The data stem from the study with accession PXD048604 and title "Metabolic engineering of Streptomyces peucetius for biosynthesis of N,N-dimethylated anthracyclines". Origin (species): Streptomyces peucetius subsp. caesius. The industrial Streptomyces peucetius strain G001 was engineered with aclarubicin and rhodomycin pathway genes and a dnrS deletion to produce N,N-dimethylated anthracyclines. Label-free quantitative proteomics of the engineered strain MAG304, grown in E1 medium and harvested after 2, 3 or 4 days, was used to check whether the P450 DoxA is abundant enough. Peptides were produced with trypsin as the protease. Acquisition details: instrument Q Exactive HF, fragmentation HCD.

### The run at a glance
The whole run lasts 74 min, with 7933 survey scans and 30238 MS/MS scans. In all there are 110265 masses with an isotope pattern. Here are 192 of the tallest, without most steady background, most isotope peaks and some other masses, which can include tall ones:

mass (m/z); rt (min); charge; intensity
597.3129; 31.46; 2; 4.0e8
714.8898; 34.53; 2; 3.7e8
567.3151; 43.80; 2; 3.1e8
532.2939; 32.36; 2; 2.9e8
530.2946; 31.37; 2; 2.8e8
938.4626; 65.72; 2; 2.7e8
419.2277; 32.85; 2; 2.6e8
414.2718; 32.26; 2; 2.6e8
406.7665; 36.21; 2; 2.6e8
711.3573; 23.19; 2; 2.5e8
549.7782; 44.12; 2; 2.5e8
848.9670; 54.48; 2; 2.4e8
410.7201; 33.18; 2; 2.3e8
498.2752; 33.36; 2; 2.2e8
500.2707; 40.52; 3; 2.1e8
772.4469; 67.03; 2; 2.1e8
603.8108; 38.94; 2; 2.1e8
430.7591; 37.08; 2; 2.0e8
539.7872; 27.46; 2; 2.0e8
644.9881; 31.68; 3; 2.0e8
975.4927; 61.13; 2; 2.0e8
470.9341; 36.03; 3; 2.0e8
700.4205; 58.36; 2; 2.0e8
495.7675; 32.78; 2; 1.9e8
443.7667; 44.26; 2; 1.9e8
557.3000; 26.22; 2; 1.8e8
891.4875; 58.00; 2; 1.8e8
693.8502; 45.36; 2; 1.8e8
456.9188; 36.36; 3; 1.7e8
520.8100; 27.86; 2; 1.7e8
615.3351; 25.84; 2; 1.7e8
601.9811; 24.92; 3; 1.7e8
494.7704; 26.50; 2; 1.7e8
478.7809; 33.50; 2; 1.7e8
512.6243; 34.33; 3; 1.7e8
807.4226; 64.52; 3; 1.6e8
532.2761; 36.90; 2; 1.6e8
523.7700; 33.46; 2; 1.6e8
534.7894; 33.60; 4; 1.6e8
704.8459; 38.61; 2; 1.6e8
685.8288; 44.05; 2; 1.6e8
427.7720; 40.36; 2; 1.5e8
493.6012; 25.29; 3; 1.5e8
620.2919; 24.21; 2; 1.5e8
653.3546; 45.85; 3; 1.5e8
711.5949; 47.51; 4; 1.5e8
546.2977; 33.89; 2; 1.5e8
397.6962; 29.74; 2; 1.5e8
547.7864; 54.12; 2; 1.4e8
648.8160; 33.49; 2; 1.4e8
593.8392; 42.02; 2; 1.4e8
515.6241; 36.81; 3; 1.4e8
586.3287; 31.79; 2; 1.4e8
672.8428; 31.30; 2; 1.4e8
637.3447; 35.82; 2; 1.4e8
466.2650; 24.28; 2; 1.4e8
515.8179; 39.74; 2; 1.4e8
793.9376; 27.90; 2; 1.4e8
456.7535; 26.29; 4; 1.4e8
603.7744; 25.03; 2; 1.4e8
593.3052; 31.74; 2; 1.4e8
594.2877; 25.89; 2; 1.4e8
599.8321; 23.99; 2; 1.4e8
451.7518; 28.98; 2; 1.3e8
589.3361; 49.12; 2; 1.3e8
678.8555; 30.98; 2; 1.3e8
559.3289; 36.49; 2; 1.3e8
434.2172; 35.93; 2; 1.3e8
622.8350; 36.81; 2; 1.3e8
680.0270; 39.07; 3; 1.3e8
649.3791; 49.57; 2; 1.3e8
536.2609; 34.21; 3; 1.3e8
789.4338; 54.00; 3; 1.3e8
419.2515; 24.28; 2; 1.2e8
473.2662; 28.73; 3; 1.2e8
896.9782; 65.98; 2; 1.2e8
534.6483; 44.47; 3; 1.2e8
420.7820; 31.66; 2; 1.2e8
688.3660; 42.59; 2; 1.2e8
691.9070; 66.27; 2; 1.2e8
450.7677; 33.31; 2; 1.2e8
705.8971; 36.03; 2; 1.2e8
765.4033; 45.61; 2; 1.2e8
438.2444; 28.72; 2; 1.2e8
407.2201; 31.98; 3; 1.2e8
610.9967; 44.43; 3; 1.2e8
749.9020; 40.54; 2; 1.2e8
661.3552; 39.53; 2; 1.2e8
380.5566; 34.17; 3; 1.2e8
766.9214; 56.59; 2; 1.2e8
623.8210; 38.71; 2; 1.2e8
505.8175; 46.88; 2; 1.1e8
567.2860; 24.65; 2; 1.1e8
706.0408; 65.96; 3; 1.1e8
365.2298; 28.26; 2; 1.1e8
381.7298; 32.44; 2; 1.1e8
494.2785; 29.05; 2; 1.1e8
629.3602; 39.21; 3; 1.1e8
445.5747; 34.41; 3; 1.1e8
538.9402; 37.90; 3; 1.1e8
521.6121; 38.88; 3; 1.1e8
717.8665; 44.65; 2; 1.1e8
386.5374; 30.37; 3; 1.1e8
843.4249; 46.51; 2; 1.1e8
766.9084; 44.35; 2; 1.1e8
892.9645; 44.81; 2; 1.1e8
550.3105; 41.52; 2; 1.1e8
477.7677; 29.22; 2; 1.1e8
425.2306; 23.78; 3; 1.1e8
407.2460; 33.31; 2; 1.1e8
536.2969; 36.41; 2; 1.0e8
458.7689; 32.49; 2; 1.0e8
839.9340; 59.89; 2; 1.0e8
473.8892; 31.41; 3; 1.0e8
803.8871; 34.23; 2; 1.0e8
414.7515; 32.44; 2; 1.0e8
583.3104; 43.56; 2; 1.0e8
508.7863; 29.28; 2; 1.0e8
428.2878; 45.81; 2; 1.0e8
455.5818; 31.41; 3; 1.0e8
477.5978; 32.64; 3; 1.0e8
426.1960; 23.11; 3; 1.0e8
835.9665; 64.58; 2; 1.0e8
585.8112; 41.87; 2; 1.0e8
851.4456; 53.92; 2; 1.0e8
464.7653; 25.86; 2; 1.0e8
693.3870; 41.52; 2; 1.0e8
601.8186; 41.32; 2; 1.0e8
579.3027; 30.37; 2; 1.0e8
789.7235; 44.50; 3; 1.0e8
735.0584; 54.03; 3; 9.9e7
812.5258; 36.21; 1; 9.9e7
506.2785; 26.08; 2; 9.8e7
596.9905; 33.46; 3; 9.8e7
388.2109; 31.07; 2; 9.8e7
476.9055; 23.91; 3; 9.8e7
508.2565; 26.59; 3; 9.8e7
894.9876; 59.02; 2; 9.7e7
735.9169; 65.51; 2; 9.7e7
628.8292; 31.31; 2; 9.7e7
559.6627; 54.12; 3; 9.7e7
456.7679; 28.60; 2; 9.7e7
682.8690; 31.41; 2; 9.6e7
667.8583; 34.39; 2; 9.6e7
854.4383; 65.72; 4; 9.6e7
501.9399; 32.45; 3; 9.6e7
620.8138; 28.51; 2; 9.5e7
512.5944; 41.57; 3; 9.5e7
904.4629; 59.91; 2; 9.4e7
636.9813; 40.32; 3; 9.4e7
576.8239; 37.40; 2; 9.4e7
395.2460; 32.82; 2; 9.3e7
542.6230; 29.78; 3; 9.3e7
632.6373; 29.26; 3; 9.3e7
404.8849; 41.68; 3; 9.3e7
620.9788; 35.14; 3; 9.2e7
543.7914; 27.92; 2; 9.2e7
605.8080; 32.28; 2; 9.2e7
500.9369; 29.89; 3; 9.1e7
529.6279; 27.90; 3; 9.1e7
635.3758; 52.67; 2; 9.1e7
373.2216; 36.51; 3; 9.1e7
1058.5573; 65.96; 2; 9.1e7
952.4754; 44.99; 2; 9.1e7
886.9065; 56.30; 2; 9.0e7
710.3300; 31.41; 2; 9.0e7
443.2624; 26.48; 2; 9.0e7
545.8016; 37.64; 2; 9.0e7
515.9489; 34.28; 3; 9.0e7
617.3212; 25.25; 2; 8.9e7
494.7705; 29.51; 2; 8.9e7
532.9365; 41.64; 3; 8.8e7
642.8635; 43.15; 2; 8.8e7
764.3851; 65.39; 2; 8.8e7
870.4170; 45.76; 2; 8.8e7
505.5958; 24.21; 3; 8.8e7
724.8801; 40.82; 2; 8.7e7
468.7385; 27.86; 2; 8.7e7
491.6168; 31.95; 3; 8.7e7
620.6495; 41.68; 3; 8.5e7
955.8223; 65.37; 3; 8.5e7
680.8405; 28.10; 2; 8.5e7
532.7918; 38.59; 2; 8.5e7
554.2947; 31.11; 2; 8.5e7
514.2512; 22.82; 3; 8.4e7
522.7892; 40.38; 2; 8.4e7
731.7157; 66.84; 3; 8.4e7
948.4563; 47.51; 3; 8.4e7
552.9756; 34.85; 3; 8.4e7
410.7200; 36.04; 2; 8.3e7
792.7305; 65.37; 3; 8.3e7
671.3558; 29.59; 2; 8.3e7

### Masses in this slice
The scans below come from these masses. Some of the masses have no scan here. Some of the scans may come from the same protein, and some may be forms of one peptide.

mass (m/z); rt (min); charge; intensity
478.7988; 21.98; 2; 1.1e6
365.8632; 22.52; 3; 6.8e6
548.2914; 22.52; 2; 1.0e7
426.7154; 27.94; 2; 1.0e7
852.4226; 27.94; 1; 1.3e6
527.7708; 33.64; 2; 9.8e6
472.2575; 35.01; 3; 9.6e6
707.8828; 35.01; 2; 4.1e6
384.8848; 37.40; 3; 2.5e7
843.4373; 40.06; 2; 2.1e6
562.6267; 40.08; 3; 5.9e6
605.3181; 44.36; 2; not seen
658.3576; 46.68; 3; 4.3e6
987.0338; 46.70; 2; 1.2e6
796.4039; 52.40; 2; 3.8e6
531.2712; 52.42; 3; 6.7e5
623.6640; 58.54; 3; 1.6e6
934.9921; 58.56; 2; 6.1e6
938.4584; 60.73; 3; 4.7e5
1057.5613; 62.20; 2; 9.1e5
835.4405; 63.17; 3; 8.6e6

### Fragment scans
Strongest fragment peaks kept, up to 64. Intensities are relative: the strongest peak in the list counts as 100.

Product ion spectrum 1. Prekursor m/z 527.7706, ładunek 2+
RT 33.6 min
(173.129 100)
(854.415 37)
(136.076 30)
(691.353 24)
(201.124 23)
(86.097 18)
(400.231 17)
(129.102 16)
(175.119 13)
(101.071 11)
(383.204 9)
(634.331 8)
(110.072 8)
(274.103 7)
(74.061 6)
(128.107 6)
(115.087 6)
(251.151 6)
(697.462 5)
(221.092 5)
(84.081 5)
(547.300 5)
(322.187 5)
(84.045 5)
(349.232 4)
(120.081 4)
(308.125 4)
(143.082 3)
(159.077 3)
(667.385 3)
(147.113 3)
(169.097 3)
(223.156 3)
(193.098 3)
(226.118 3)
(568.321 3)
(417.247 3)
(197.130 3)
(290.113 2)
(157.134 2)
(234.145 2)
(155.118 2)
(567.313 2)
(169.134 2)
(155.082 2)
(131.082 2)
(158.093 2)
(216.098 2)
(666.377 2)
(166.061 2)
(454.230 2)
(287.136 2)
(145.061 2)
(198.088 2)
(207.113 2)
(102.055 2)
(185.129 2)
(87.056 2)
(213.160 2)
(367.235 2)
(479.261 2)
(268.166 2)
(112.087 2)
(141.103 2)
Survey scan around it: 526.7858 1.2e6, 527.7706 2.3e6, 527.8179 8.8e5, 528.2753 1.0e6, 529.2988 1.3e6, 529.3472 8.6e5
Match: TVYGSFPGAR 99%
Identified fragments: 74.061 a_1, 112.087 R-NH3 immonium, 120.081 F immonium, 136.076 Y immonium, 145.061 internal GS, 155.082 internal PG, 158.093 y_1-NH3, 173.129 a_2, 175.119 y_1, 193.098 internal YG-CO, 201.124 b_2, 221.092 internal YG, 226.118 internal PGA, 290.113 internal YGS-H2O, 308.125 internal YGS, 383.204 y_4-NH3, 400.231 y_4, 547.300 y_5, 634.331 y_6, 691.353 y_7, 854.415 y_8

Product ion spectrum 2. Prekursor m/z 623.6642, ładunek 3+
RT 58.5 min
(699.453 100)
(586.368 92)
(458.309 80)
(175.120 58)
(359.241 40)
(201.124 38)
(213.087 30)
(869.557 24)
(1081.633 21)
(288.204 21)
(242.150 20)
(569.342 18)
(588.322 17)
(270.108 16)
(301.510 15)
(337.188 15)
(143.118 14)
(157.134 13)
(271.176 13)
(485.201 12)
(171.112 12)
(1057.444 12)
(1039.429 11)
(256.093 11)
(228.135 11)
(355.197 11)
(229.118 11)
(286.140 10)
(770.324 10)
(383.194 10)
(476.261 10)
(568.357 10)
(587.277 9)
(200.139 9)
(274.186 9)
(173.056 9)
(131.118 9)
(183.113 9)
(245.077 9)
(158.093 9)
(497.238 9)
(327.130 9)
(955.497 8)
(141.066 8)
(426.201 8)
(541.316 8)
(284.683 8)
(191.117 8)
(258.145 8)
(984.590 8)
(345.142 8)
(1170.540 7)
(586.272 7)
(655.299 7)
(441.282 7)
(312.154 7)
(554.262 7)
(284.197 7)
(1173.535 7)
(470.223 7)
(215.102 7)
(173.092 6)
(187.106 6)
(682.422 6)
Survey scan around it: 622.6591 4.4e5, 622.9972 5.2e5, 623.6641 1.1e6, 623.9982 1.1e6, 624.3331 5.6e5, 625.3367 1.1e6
Match: DGLGTAGTDPDGILQVAIR 99%
Identified fragments: 143.118 internal GL-CO, 158.093 y_1-NH3, 171.112 internal GL, 173.056 b_2, 173.092 internal TA, 175.120 y_1, 200.139 internal QV-CO, 213.087 internal DP, 228.135 internal QV, 242.150 internal LQ, 258.145 a_3, 270.108 internal PDG, 271.176 y_2-NH3, 284.197 internal GIL, 286.140 b_3, 288.204 y_2, 345.142 internal AGTD, 359.241 y_3, 383.194 internal PDGI, 426.201 b_5-H2O, 441.282 y_4-NH3, 458.309 y_4, 497.238 b_6-H2O, 554.262 b_7-H2O, 569.342 y_5-NH3, 586.368 y_5, 655.299 b_8-H2O, 682.422 y_6-NH3, 699.453 y_6, 770.324 b_9-H2O, 869.557 y_8, 984.590 y_9, 1039.429 b_12-H2O, 1057.444 b_12, 1081.633 y_10, 1170.540 b_13

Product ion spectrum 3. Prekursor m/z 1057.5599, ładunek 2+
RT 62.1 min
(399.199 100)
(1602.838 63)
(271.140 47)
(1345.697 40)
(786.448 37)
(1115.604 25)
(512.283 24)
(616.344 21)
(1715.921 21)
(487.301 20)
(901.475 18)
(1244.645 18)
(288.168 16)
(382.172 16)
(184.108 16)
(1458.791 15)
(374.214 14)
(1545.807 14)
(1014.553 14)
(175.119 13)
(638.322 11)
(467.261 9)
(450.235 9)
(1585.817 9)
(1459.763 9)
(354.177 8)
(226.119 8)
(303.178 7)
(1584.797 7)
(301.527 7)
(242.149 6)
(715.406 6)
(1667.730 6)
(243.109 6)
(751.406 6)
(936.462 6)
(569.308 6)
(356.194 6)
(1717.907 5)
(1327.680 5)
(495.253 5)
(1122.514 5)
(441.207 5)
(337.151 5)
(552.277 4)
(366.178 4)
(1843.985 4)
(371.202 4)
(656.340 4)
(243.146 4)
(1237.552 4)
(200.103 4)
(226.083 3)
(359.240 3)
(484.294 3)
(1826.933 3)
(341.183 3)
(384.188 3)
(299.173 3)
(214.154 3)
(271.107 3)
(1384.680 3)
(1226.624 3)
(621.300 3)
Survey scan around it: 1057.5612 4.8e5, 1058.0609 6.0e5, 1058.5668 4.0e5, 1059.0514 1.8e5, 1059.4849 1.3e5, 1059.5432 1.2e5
Match: [Carbamidomethyl]-VNQIGSLTETLDAVELAQR 50%; alternatively something else 50%
Identified fragments: 175.119 y_1, 200.103 internal AQ, 214.154 internal QI-CO, 242.149 internal QI, 243.109 internal NQ, 243.146 a_2, 271.140 b_2, 299.173 internal QIG, 303.178 y_2, 356.194 internal NQI, 371.202 a_3, 374.214 y_3, 382.172 b_3-NH3, 399.199 b_3, 487.301 y_4, 495.253 b_4-NH3, 512.283 b_4, 552.277 b_5-NH3, 569.308 b_5, 616.344 y_5, 638.322 b_6-H2O, 656.340 b_6, 715.406 y_6, 751.406 b_7-H2O, 786.448 y_7, 901.475 y_8, 1014.553 y_9, 1115.604 y_10, 1226.624 y_11-H2O, 1244.645 y_11, 1327.680 y_12-H2O, 1345.697 y_12, 1458.791 y_13, 1545.807 y_14, 1584.797 y_15-H2O, 1585.817 y_15-NH3, 1602.838 y_15, 1715.921 y_16, 1826.933 y_17-NH3, 1843.985 y_17

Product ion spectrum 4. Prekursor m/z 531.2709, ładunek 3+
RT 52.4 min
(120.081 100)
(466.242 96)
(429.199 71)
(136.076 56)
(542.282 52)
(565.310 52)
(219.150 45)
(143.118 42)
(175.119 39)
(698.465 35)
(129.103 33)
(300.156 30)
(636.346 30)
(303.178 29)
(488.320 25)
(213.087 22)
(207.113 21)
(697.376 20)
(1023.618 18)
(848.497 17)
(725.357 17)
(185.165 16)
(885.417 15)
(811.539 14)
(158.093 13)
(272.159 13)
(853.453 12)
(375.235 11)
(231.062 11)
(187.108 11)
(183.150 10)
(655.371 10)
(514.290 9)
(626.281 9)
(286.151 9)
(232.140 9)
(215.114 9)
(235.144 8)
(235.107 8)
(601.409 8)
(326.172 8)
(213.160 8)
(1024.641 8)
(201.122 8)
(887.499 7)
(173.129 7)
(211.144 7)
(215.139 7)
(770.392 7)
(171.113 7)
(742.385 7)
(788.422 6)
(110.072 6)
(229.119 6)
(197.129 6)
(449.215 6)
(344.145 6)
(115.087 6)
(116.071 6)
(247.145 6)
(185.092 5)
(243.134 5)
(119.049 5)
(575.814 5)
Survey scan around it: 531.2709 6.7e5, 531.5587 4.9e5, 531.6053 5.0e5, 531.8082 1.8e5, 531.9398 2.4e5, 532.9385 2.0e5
Match: [Carbamidomethyl]-IEEILDDAAVYAGR 90%
Identified fragments: 136.076 Y immonium, 143.118 a_1, 158.093 y_1-NH3, 171.113 b_1, 175.119 y_1, 201.122 internal LD-CO, 207.113 internal YA-CO, 215.114 y_2-NH3, 215.139 internal EI-CO, 229.119 internal LD, 231.062 internal DD, 232.140 y_2, 235.107 internal YA, 243.134 internal EI, 272.159 a_2, 286.151 y_3-NH3, 300.156 b_2, 303.178 y_3, 344.145 internal LDD, 429.199 b_3, 449.215 y_4-NH3, 466.242 y_4, 514.290 a_4, 542.282 b_4, 565.310 y_5, 636.346 y_6, 655.371 b_5, 770.392 b_6, 885.417 b_7

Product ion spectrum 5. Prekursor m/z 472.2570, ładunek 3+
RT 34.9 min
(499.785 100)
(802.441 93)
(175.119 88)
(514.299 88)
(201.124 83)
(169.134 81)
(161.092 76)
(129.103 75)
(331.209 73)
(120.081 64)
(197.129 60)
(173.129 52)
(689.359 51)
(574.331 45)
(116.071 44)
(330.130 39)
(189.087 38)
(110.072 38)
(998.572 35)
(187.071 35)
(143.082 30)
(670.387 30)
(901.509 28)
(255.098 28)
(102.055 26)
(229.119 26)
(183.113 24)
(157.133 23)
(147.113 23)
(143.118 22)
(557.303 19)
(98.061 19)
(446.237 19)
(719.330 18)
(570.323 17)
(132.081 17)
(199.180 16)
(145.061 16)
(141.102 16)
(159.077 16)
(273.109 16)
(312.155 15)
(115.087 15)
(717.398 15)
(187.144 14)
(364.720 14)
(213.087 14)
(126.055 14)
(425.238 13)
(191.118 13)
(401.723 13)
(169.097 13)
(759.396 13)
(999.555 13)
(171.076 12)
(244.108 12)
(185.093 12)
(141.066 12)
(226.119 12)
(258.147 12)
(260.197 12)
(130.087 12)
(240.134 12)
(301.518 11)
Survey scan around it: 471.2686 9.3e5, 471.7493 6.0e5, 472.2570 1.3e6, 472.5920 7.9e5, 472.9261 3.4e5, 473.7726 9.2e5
Match: TSLDPVLDKDGVR 99%
Identified fragments: 161.092 a_2, 171.076 b_2-H2O, 175.119 y_1, 189.087 b_2, 312.155 internal DPV, 331.209 y_3, 401.723 y_7++, 425.238 internal LDPV, 446.237 y_4, 499.785 y_9++, 557.303 y_10++, 574.331 y_5, 689.359 y_6, 802.441 y_7, 901.509 y_8, 998.572 y_9

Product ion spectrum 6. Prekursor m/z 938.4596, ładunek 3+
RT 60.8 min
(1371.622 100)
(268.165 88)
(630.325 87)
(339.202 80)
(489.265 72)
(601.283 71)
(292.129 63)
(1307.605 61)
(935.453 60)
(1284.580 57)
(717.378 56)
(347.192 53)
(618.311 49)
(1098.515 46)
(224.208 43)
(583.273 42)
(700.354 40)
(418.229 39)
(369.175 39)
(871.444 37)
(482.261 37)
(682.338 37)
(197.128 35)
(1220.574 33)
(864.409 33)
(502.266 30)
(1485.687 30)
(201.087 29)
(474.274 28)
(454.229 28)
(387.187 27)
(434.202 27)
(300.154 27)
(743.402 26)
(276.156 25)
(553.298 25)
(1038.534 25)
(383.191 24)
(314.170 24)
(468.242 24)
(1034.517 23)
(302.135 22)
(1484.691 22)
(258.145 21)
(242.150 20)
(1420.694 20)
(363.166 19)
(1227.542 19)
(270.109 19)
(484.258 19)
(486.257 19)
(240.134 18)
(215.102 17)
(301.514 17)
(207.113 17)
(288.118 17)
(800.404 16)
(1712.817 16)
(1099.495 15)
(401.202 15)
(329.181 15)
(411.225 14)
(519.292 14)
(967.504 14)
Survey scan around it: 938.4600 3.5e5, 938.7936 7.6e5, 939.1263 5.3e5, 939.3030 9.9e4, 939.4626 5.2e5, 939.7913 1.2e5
Match: VAESVDVPVAAYQISGEYAM[Oxidation]VEAAAEK 99%
Identified fragments: 197.128 internal VP, 201.087 internal AE, 215.102 internal VD, 242.150 internal QI, 258.145 y_2-H2O, 268.165 internal PVA, 270.109 internal AES-H2O, 276.156 y_2, 288.118 internal AES, 292.129 internal YQ, 300.154 b_3, 302.135 internal SVD, 314.170 internal VDV, 329.181 y_3-H2O, 339.202 internal PVAA, 347.192 y_3, 363.166 internal AYQ, 369.175 b_4-H2O, 387.187 b_4, 401.202 y_4-NH3, 411.225 internal VDVP, 418.229 y_4, 434.202 internal AAYQ, 468.242 b_5-H2O, 486.257 b_5, 489.265 y_5, 502.266 internal PVAAY, 583.273 b_6-H2O, 601.283 b_6, 618.311 y_6, 630.325 internal PVAAYQ, 682.338 b_7-H2O, 700.354 b_7, 717.378 y_7, 864.409 y_8, 935.453 y_9, 967.504 b_10, 1034.517 y_10-CH4SO, 1038.534 b_11, 1098.515 y_10, 1220.574 y_12-CH4SO, 1227.542 y_11, 1284.580 y_12, 1307.605 y_13-CH4SO, 1371.622 y_13, 1420.694 y_14-CH4SO, 1484.691 y_14, 1485.687 y_14 M+1

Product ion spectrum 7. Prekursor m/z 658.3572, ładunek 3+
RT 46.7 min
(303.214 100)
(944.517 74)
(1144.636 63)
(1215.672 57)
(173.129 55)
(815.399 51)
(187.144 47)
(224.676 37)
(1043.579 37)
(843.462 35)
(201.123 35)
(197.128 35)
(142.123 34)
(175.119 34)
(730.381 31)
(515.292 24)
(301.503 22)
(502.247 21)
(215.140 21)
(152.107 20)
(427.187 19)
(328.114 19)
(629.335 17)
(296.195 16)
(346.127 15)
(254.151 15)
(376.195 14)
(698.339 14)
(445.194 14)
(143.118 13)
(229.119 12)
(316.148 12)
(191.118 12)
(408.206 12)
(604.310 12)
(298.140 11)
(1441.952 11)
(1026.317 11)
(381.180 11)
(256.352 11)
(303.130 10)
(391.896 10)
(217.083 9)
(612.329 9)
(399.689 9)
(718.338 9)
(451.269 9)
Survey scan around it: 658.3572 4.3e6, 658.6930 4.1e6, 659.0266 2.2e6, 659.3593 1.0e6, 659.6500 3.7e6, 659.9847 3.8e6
Match: LTVEDTVATVTLTNPDKR 99%
Identified fragments: 173.129 internal TV-CO, 175.119 y_1, 187.144 a_2, 197.128 b_2-H2O, 201.123 internal TV, 215.140 b_2, 217.083 internal DT, 229.119 internal VE, 296.195 b_3-H2O, 298.140 internal DTV-H2O, 303.214 y_2, 316.148 internal DTV, 445.194 internal TVED, 515.292 y_4, 629.335 y_5, 730.381 y_6, 843.462 y_7, 944.517 y_8, 1043.579 y_9, 1144.636 y_10, 1215.672 y_11

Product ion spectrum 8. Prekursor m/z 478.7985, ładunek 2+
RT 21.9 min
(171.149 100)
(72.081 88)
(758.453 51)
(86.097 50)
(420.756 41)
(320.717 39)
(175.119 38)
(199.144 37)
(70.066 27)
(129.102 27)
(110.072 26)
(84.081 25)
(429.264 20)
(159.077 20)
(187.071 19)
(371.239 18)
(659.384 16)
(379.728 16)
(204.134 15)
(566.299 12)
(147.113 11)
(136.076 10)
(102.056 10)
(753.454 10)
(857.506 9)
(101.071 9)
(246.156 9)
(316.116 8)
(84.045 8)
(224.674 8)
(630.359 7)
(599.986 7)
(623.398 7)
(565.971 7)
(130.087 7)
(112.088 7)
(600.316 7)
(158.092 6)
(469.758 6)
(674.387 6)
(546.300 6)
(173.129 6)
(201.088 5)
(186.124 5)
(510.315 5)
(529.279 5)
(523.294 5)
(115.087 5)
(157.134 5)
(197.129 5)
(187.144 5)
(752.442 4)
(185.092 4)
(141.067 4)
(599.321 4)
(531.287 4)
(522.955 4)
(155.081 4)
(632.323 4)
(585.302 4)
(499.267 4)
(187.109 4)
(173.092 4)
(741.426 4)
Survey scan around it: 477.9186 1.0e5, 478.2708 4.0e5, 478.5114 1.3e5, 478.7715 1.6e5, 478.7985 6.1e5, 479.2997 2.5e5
Match: VVVLRGEGK 99%
Identified fragments: 72.081 V immonium, 84.045 E-H2O immonium, 84.081 K-NH3 immonium, 86.097 L/I immonium, 102.056 E immonium, 112.088 R-NH3 immonium, 129.102 y_1-H2O, 130.087 y_1-NH3, 147.113 y_1, 159.077 internal GE-CO, 171.149 a_2, 186.124 y_2-H2O, 187.071 internal GE, 187.109 y_2-NH3, 199.144 b_2, 204.134 y_2, 379.728 y_7++, 429.264 y_8++, 546.300 y_5, 659.384 y_6, 741.426 y_7-NH3, 758.453 y_7

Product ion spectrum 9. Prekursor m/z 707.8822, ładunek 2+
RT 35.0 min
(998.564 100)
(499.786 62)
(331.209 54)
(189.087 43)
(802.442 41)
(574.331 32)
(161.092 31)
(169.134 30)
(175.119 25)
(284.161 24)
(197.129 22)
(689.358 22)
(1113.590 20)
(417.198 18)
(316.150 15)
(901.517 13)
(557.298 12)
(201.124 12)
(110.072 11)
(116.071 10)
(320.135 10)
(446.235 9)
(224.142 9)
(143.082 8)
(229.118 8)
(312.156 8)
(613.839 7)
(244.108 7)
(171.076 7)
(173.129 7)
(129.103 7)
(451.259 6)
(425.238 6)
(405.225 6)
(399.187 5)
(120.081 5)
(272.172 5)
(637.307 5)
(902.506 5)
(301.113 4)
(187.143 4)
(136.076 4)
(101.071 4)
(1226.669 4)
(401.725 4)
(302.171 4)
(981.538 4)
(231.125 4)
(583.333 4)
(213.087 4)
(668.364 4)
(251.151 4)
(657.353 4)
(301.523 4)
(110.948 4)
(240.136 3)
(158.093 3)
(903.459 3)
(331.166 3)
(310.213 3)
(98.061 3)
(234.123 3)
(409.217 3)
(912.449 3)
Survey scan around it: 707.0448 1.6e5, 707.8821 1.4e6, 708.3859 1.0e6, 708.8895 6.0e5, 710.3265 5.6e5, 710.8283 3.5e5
Same neutral mass as scan 5, in a different charge state and at about the same time. Recurring here: that scan's y_5, y_6, y_7, y_7++, y_8, y_9, y_9++ and y_10++.
Match: TSLDPVLDKDGVR 99%
Identified fragments: 158.093 y_1-NH3, 161.092 a_2, 169.134 internal PV-CO, 171.076 b_2-H2O, 173.129 internal SL-CO, 175.119 y_1, 189.087 b_2, 197.129 internal PV, 201.124 internal SL, 213.087 internal DP, 229.118 internal LD, 284.161 b_3-H2O, 302.171 b_3, 310.213 internal PVL, 312.156 internal DPV, 316.150 internal SLD, 331.209 y_3, 399.187 b_4-H2O, 401.725 y_7++, 417.198 b_4, 425.238 internal LDPV, 446.235 y_4, 451.259 y_8++, 499.786 y_9++, 557.298 y_10++, 574.331 y_5, 613.839 y_11++, 657.353 y_12++, 668.364 internal PVLDKD, 689.358 y_6, 802.442 y_7, 901.517 y_8, 981.538 y_9-NH3, 998.564 y_9, 1113.590 y_10, 1226.669 y_11

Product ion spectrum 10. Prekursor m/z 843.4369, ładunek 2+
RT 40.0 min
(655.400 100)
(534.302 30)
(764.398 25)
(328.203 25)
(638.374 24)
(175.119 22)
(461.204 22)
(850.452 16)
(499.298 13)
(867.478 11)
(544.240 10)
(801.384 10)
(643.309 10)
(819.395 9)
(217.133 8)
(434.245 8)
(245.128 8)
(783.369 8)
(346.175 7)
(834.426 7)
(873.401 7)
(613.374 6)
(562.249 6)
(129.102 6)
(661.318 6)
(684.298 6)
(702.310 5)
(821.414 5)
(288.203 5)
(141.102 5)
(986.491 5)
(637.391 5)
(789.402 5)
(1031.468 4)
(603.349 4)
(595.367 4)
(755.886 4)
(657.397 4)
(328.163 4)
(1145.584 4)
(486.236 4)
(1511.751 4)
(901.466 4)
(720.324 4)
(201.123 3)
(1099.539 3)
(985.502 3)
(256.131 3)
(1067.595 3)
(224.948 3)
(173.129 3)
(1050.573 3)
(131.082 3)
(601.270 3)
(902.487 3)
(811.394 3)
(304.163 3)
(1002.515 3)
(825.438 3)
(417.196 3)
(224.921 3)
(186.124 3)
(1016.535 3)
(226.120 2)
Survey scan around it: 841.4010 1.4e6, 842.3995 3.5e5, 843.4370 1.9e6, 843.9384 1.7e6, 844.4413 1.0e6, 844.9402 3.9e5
Match: SAPFTDTVPDPNRLR 99%
Identified fragments: 131.082 a_2, 173.129 internal TV-CO, 175.119 y_1, 201.123 internal TV, 217.133 internal PF-CO, 245.128 internal PF, 256.131 b_3, 288.203 y_2, 328.163 internal PFT-H2O, 346.175 internal PFT, 417.196 internal TDTV, 434.245 y_7++, 461.204 internal PFTD, 486.236 b_5-H2O, 534.302 y_9++, 562.249 internal PFTDT, 638.374 y_5-NH3, 655.400 y_5, 661.318 internal PFTDTV, 702.310 b_7-H2O, 720.324 b_7, 755.886 y_13-NH3++, 764.398 y_13++, 801.384 b_8-H2O, 819.395 b_8, 834.426 p-H2O++, 850.452 y_7-NH3, 867.478 y_7, 1031.468 b_10, 1050.573 y_9-NH3, 1067.595 y_9, 1511.751 b_14

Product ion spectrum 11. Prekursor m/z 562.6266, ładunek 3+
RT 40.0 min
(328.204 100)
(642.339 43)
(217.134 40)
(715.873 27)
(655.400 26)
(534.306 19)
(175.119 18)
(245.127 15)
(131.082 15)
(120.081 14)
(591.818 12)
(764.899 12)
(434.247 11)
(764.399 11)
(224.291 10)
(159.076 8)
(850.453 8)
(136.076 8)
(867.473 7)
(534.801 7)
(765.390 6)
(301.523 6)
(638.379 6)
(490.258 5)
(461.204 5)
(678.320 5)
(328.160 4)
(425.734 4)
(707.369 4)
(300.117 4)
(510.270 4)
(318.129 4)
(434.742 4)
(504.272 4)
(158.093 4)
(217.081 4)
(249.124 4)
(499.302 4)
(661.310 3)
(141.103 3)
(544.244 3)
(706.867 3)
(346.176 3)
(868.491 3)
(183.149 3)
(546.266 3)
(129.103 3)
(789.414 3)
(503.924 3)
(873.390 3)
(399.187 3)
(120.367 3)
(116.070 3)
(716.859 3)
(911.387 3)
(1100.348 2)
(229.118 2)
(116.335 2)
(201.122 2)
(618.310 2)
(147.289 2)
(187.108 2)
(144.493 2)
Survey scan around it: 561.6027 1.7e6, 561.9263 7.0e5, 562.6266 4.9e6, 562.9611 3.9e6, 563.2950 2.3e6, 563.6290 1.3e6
The same neutral mass as scan 10, at another charge and at about the same time. Recurring here: scan 10's y_1, y_5, y_7, y_7++, y_9++ and y_13++.
Match: SAPFTDTVPDPNRLR 99%
Identified fragments: 120.081 F immonium, 131.082 a_2, 158.093 y_1-NH3, 159.076 b_2, 175.119 y_1, 201.122 internal TV, 217.081 internal TD, 217.134 internal PF-CO, 245.127 internal PF, 249.124 internal FT, 300.117 internal TDT-H2O, 318.129 internal TDT, 328.204 y_5++, 346.176 internal PFT, 425.734 y_7-NH3++, 434.247 y_7++, 461.204 internal PFTD, 534.306 y_9++, 591.818 y_10++, 638.379 y_5-NH3, 642.339 y_11++, 655.400 y_5, 706.867 y_12-H2O++, 707.369 y_12-H2O++ M+1, 715.873 y_12++, 764.399 y_13++, 764.899 y_13++ M+1, 850.453 y_7-NH3, 867.473 y_7

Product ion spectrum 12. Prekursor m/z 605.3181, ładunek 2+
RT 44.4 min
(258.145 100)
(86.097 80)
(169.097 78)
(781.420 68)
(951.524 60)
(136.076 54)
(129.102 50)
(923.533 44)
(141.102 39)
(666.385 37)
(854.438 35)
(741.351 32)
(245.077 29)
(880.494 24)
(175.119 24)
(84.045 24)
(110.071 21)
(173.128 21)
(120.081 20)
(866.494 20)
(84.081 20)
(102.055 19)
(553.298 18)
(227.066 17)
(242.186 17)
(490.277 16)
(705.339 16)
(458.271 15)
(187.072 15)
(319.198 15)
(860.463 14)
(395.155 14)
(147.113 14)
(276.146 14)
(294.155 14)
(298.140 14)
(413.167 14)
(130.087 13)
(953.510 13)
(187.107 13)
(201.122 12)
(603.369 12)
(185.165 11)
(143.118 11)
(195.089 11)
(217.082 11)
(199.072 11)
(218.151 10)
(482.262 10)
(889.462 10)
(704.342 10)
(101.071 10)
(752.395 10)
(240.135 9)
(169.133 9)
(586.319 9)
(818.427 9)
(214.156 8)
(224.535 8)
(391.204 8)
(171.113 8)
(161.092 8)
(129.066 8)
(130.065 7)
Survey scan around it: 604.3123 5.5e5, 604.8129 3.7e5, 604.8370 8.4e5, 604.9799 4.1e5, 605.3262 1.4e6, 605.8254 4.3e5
Match: EDVSILAYTAK 90%
Identified fragments: 84.045 E-H2O immonium, 84.081 K-NH3 immonium, 86.097 L/I immonium, 102.055 a_1, 129.102 y_1-H2O, 130.087 y_1-NH3, 136.076 Y immonium, 147.113 y_1, 201.122 y_2-NH3, 217.082 a_2, 218.151 y_2, 227.066 b_2-H2O, 245.077 b_2, 319.198 y_3, 413.167 b_4-H2O, 482.262 y_4, 553.298 y_5, 666.385 y_6, 866.494 y_8

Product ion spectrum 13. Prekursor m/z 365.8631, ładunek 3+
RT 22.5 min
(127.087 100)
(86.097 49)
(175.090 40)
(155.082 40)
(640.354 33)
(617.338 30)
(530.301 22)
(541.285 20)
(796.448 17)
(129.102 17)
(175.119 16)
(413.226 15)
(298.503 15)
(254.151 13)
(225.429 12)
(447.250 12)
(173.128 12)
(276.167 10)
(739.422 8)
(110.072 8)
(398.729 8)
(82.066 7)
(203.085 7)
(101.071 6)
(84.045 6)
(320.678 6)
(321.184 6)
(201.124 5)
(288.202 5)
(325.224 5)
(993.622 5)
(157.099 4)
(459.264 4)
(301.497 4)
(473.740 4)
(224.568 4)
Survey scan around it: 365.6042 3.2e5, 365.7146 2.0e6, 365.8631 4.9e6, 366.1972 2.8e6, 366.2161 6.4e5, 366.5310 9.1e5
Match: AMPGVVQHTR 99%
Identified fragments: 84.045 Q-NH3 immonium, 101.071 Q immonium, 110.072 H immonium, 175.090 a_2, 175.119 y_1, 203.085 b_2, 254.151 internal PGV, 276.167 y_2, 298.503 y_8+++, 320.678 y_5++, 398.729 y_7++, 413.226 y_3, 447.250 y_8++, 541.285 y_4, 640.354 y_5, 739.422 y_6, 796.448 y_7

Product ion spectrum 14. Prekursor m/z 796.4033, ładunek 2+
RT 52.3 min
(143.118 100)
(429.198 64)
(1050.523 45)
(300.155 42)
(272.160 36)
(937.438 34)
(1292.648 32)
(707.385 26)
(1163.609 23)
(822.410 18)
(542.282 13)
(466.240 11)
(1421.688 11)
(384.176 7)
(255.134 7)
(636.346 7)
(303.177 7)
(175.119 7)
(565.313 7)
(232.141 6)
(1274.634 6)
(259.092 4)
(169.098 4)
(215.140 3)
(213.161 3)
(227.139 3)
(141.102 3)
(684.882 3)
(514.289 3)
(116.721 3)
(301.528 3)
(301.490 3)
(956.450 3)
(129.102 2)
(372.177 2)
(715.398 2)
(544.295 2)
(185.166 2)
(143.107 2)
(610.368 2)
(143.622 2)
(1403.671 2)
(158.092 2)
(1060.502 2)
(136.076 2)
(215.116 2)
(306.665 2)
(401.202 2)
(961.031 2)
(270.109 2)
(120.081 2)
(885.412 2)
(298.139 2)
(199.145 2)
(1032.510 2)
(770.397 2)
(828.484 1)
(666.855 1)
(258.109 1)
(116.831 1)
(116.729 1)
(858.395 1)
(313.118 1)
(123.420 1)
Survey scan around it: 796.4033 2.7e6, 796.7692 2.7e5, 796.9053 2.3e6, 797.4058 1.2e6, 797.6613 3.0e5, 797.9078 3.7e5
Same neutral mass as scan 4, at another charge and at about the same time. Shared peaks include that scan's b_6, b_7, y_1, y_2, y_3, y_4, y_5 and y_6.
Match: [Carbamidomethyl]-IEEILDDAAVYAGR 85%; alternatively something else 15%
Identified fragments: 136.076 Y immonium, 143.118 a_1, 158.092 y_1-NH3, 175.119 y_1, 215.116 y_2-NH3, 232.141 y_2, 258.109 internal DAA, 259.092 internal EE, 272.160 a_2, 300.155 b_2, 303.177 y_3, 372.177 internal EEI, 401.202 a_3, 429.198 b_3, 466.240 y_4, 514.289 a_4, 542.282 b_4, 565.313 y_5, 636.346 y_6, 707.385 y_7, 770.397 b_6, 822.410 y_8, 885.412 b_7, 937.438 y_9, 956.450 b_8, 1032.510 y_10-H2O, 1050.523 y_10, 1163.609 y_11, 1274.634 y_12-H2O, 1292.648 y_12, 1403.671 y_13-H2O, 1421.688 y_13

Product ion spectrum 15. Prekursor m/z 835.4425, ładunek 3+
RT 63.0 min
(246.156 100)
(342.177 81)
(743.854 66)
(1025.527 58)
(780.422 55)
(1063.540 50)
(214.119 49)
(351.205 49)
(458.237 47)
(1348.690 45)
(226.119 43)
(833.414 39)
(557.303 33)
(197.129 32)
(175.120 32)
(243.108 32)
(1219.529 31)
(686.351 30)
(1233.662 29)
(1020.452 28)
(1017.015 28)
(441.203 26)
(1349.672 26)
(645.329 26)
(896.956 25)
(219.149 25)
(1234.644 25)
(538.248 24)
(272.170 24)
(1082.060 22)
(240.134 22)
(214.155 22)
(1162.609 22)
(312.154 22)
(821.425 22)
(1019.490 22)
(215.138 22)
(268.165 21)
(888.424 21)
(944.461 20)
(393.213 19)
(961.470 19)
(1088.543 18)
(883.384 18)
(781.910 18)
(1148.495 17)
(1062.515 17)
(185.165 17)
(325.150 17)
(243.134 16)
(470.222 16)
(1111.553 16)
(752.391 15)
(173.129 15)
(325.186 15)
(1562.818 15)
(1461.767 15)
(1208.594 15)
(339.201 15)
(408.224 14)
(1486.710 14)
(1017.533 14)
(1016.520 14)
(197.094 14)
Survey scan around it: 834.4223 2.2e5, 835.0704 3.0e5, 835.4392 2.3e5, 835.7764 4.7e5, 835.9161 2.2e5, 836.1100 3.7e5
Match: VNQIGSLTETLDAVELAQRN[Deamidated]GFK 95%
Identified fragments: 197.094 b_2-NH3, 214.119 b_2, 325.150 b_3-NH3, 342.177 b_3, 351.205 y_3, 781.910 y_14++, 821.425 y_7, 896.956 y_16++, 1016.520 y_19-H2O++, 1017.015 y_19-NH3++, 1025.527 y_19++, 1063.540 y_9, 1082.060 y_20++, 1162.609 y_10, 1233.662 y_11, 1348.690 y_12, 1461.767 y_13, 1562.818 y_14

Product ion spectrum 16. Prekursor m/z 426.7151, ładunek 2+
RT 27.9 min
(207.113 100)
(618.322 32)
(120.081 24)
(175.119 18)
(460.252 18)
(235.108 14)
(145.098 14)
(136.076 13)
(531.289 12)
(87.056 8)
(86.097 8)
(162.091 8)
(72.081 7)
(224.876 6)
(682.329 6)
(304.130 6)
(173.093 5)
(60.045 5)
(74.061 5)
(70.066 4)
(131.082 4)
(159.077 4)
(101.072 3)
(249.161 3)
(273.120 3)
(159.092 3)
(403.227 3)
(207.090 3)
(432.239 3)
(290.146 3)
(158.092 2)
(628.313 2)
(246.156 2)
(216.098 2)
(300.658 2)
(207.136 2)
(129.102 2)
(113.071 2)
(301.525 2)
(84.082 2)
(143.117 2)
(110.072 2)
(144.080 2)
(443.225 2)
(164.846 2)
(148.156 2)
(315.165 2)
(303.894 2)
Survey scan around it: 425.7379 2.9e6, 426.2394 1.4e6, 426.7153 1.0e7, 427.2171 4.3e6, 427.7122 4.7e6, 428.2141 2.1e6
Match: SFSAGLDR 99%
Identified fragments: 60.045 a_1, 86.097 L/I immonium, 120.081 F immonium, 131.082 internal SA-CO, 158.092 y_1-NH3, 159.077 internal SA, 175.119 y_1, 207.113 a_2, 216.098 internal SAG, 235.108 b_2, 273.120 y_2-NH3, 290.146 y_2, 300.658 y_6-H2O++, 304.130 b_3-H2O, 403.227 y_3, 443.225 y_4-NH3, 460.252 y_4, 531.289 y_5, 618.322 y_6

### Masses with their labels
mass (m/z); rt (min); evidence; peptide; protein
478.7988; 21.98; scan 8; VVVLRGEGK; Enoyl-CoA hydratase/isomerase family protein (A0ABY6I363)
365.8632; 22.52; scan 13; AMPGVVQHTR; hemB
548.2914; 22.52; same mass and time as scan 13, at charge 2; AMPGVVQHTR; hemB
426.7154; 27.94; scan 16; SFSAGLDR; Enoyl-CoA hydratase/isomerase family protein (A0ABY6I363)
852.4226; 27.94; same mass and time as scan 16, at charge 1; SFSAGLDR; Enoyl-CoA hydratase/isomerase family protein (A0ABY6I363)
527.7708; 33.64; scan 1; TVYGSFPGAR; hemB
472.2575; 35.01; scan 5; TSLDPVLDKDGVR; Enoyl-CoA hydratase/isomerase family protein (A0ABY6I363)
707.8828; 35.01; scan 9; TSLDPVLDKDGVR; Enoyl-CoA hydratase/isomerase family protein (A0ABY6I363)
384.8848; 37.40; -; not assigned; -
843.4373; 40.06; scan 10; SAPFTDTVPDPNRLR; -
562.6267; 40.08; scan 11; SAPFTDTVPDPNRLR; -
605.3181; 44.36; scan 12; EDVSILAYTAK; hemB
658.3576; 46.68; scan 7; LTVEDTVATVTLTNPDKR; Enoyl-CoA hydratase/isomerase family protein (A0ABY6I363)
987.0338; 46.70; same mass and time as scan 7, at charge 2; LTVEDTVATVTLTNPDKR; Enoyl-CoA hydratase/isomerase family protein (A0ABY6I363)
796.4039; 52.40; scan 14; [Carbamidomethyl]-IEEILDDAAVYAGR; eno
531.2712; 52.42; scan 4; [Carbamidomethyl]-IEEILDDAAVYAGR; eno
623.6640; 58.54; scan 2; DGLGTAGTDPDGILQVAIR; hemB
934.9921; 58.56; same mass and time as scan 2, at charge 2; DGLGTAGTDPDGILQVAIR; hemB
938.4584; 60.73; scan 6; VAESVDVPVAAYQISGEYAM[Oxidation]VEAAAEK; hemB
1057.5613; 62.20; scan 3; [Carbamidomethyl]-VNQIGSLTETLDAVELAQR (uncertain); eno, if the peptide is right
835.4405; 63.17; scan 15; VNQIGSLTETLDAVELAQRN[Deamidated]GFK; eno

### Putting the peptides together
- Scans 1, 2, 6, 12 and 13: 5 peptides of Delta-aminolevulinic acid dehydratase (hemB, A0ABY6I9H6). These scans cover residues 2-11, 53-62, 92-110, 193-203 and 267-293 of its 333 residues.
- Scans 4, 14 and 15: 2 peptides of Enolase (eno, A0ABY6I711). These scans cover residues 338-360 and 407-420 of its 430 residues. Scan 3 may belong here too.
- Scans 5, 7, 8, 9 and 16: 4 peptides of Enoyl-CoA hydratase/isomerase family protein (OGH68_08010, A0ABY6I363). These scans cover residues 2-32 and 56-72 of its 263 residues.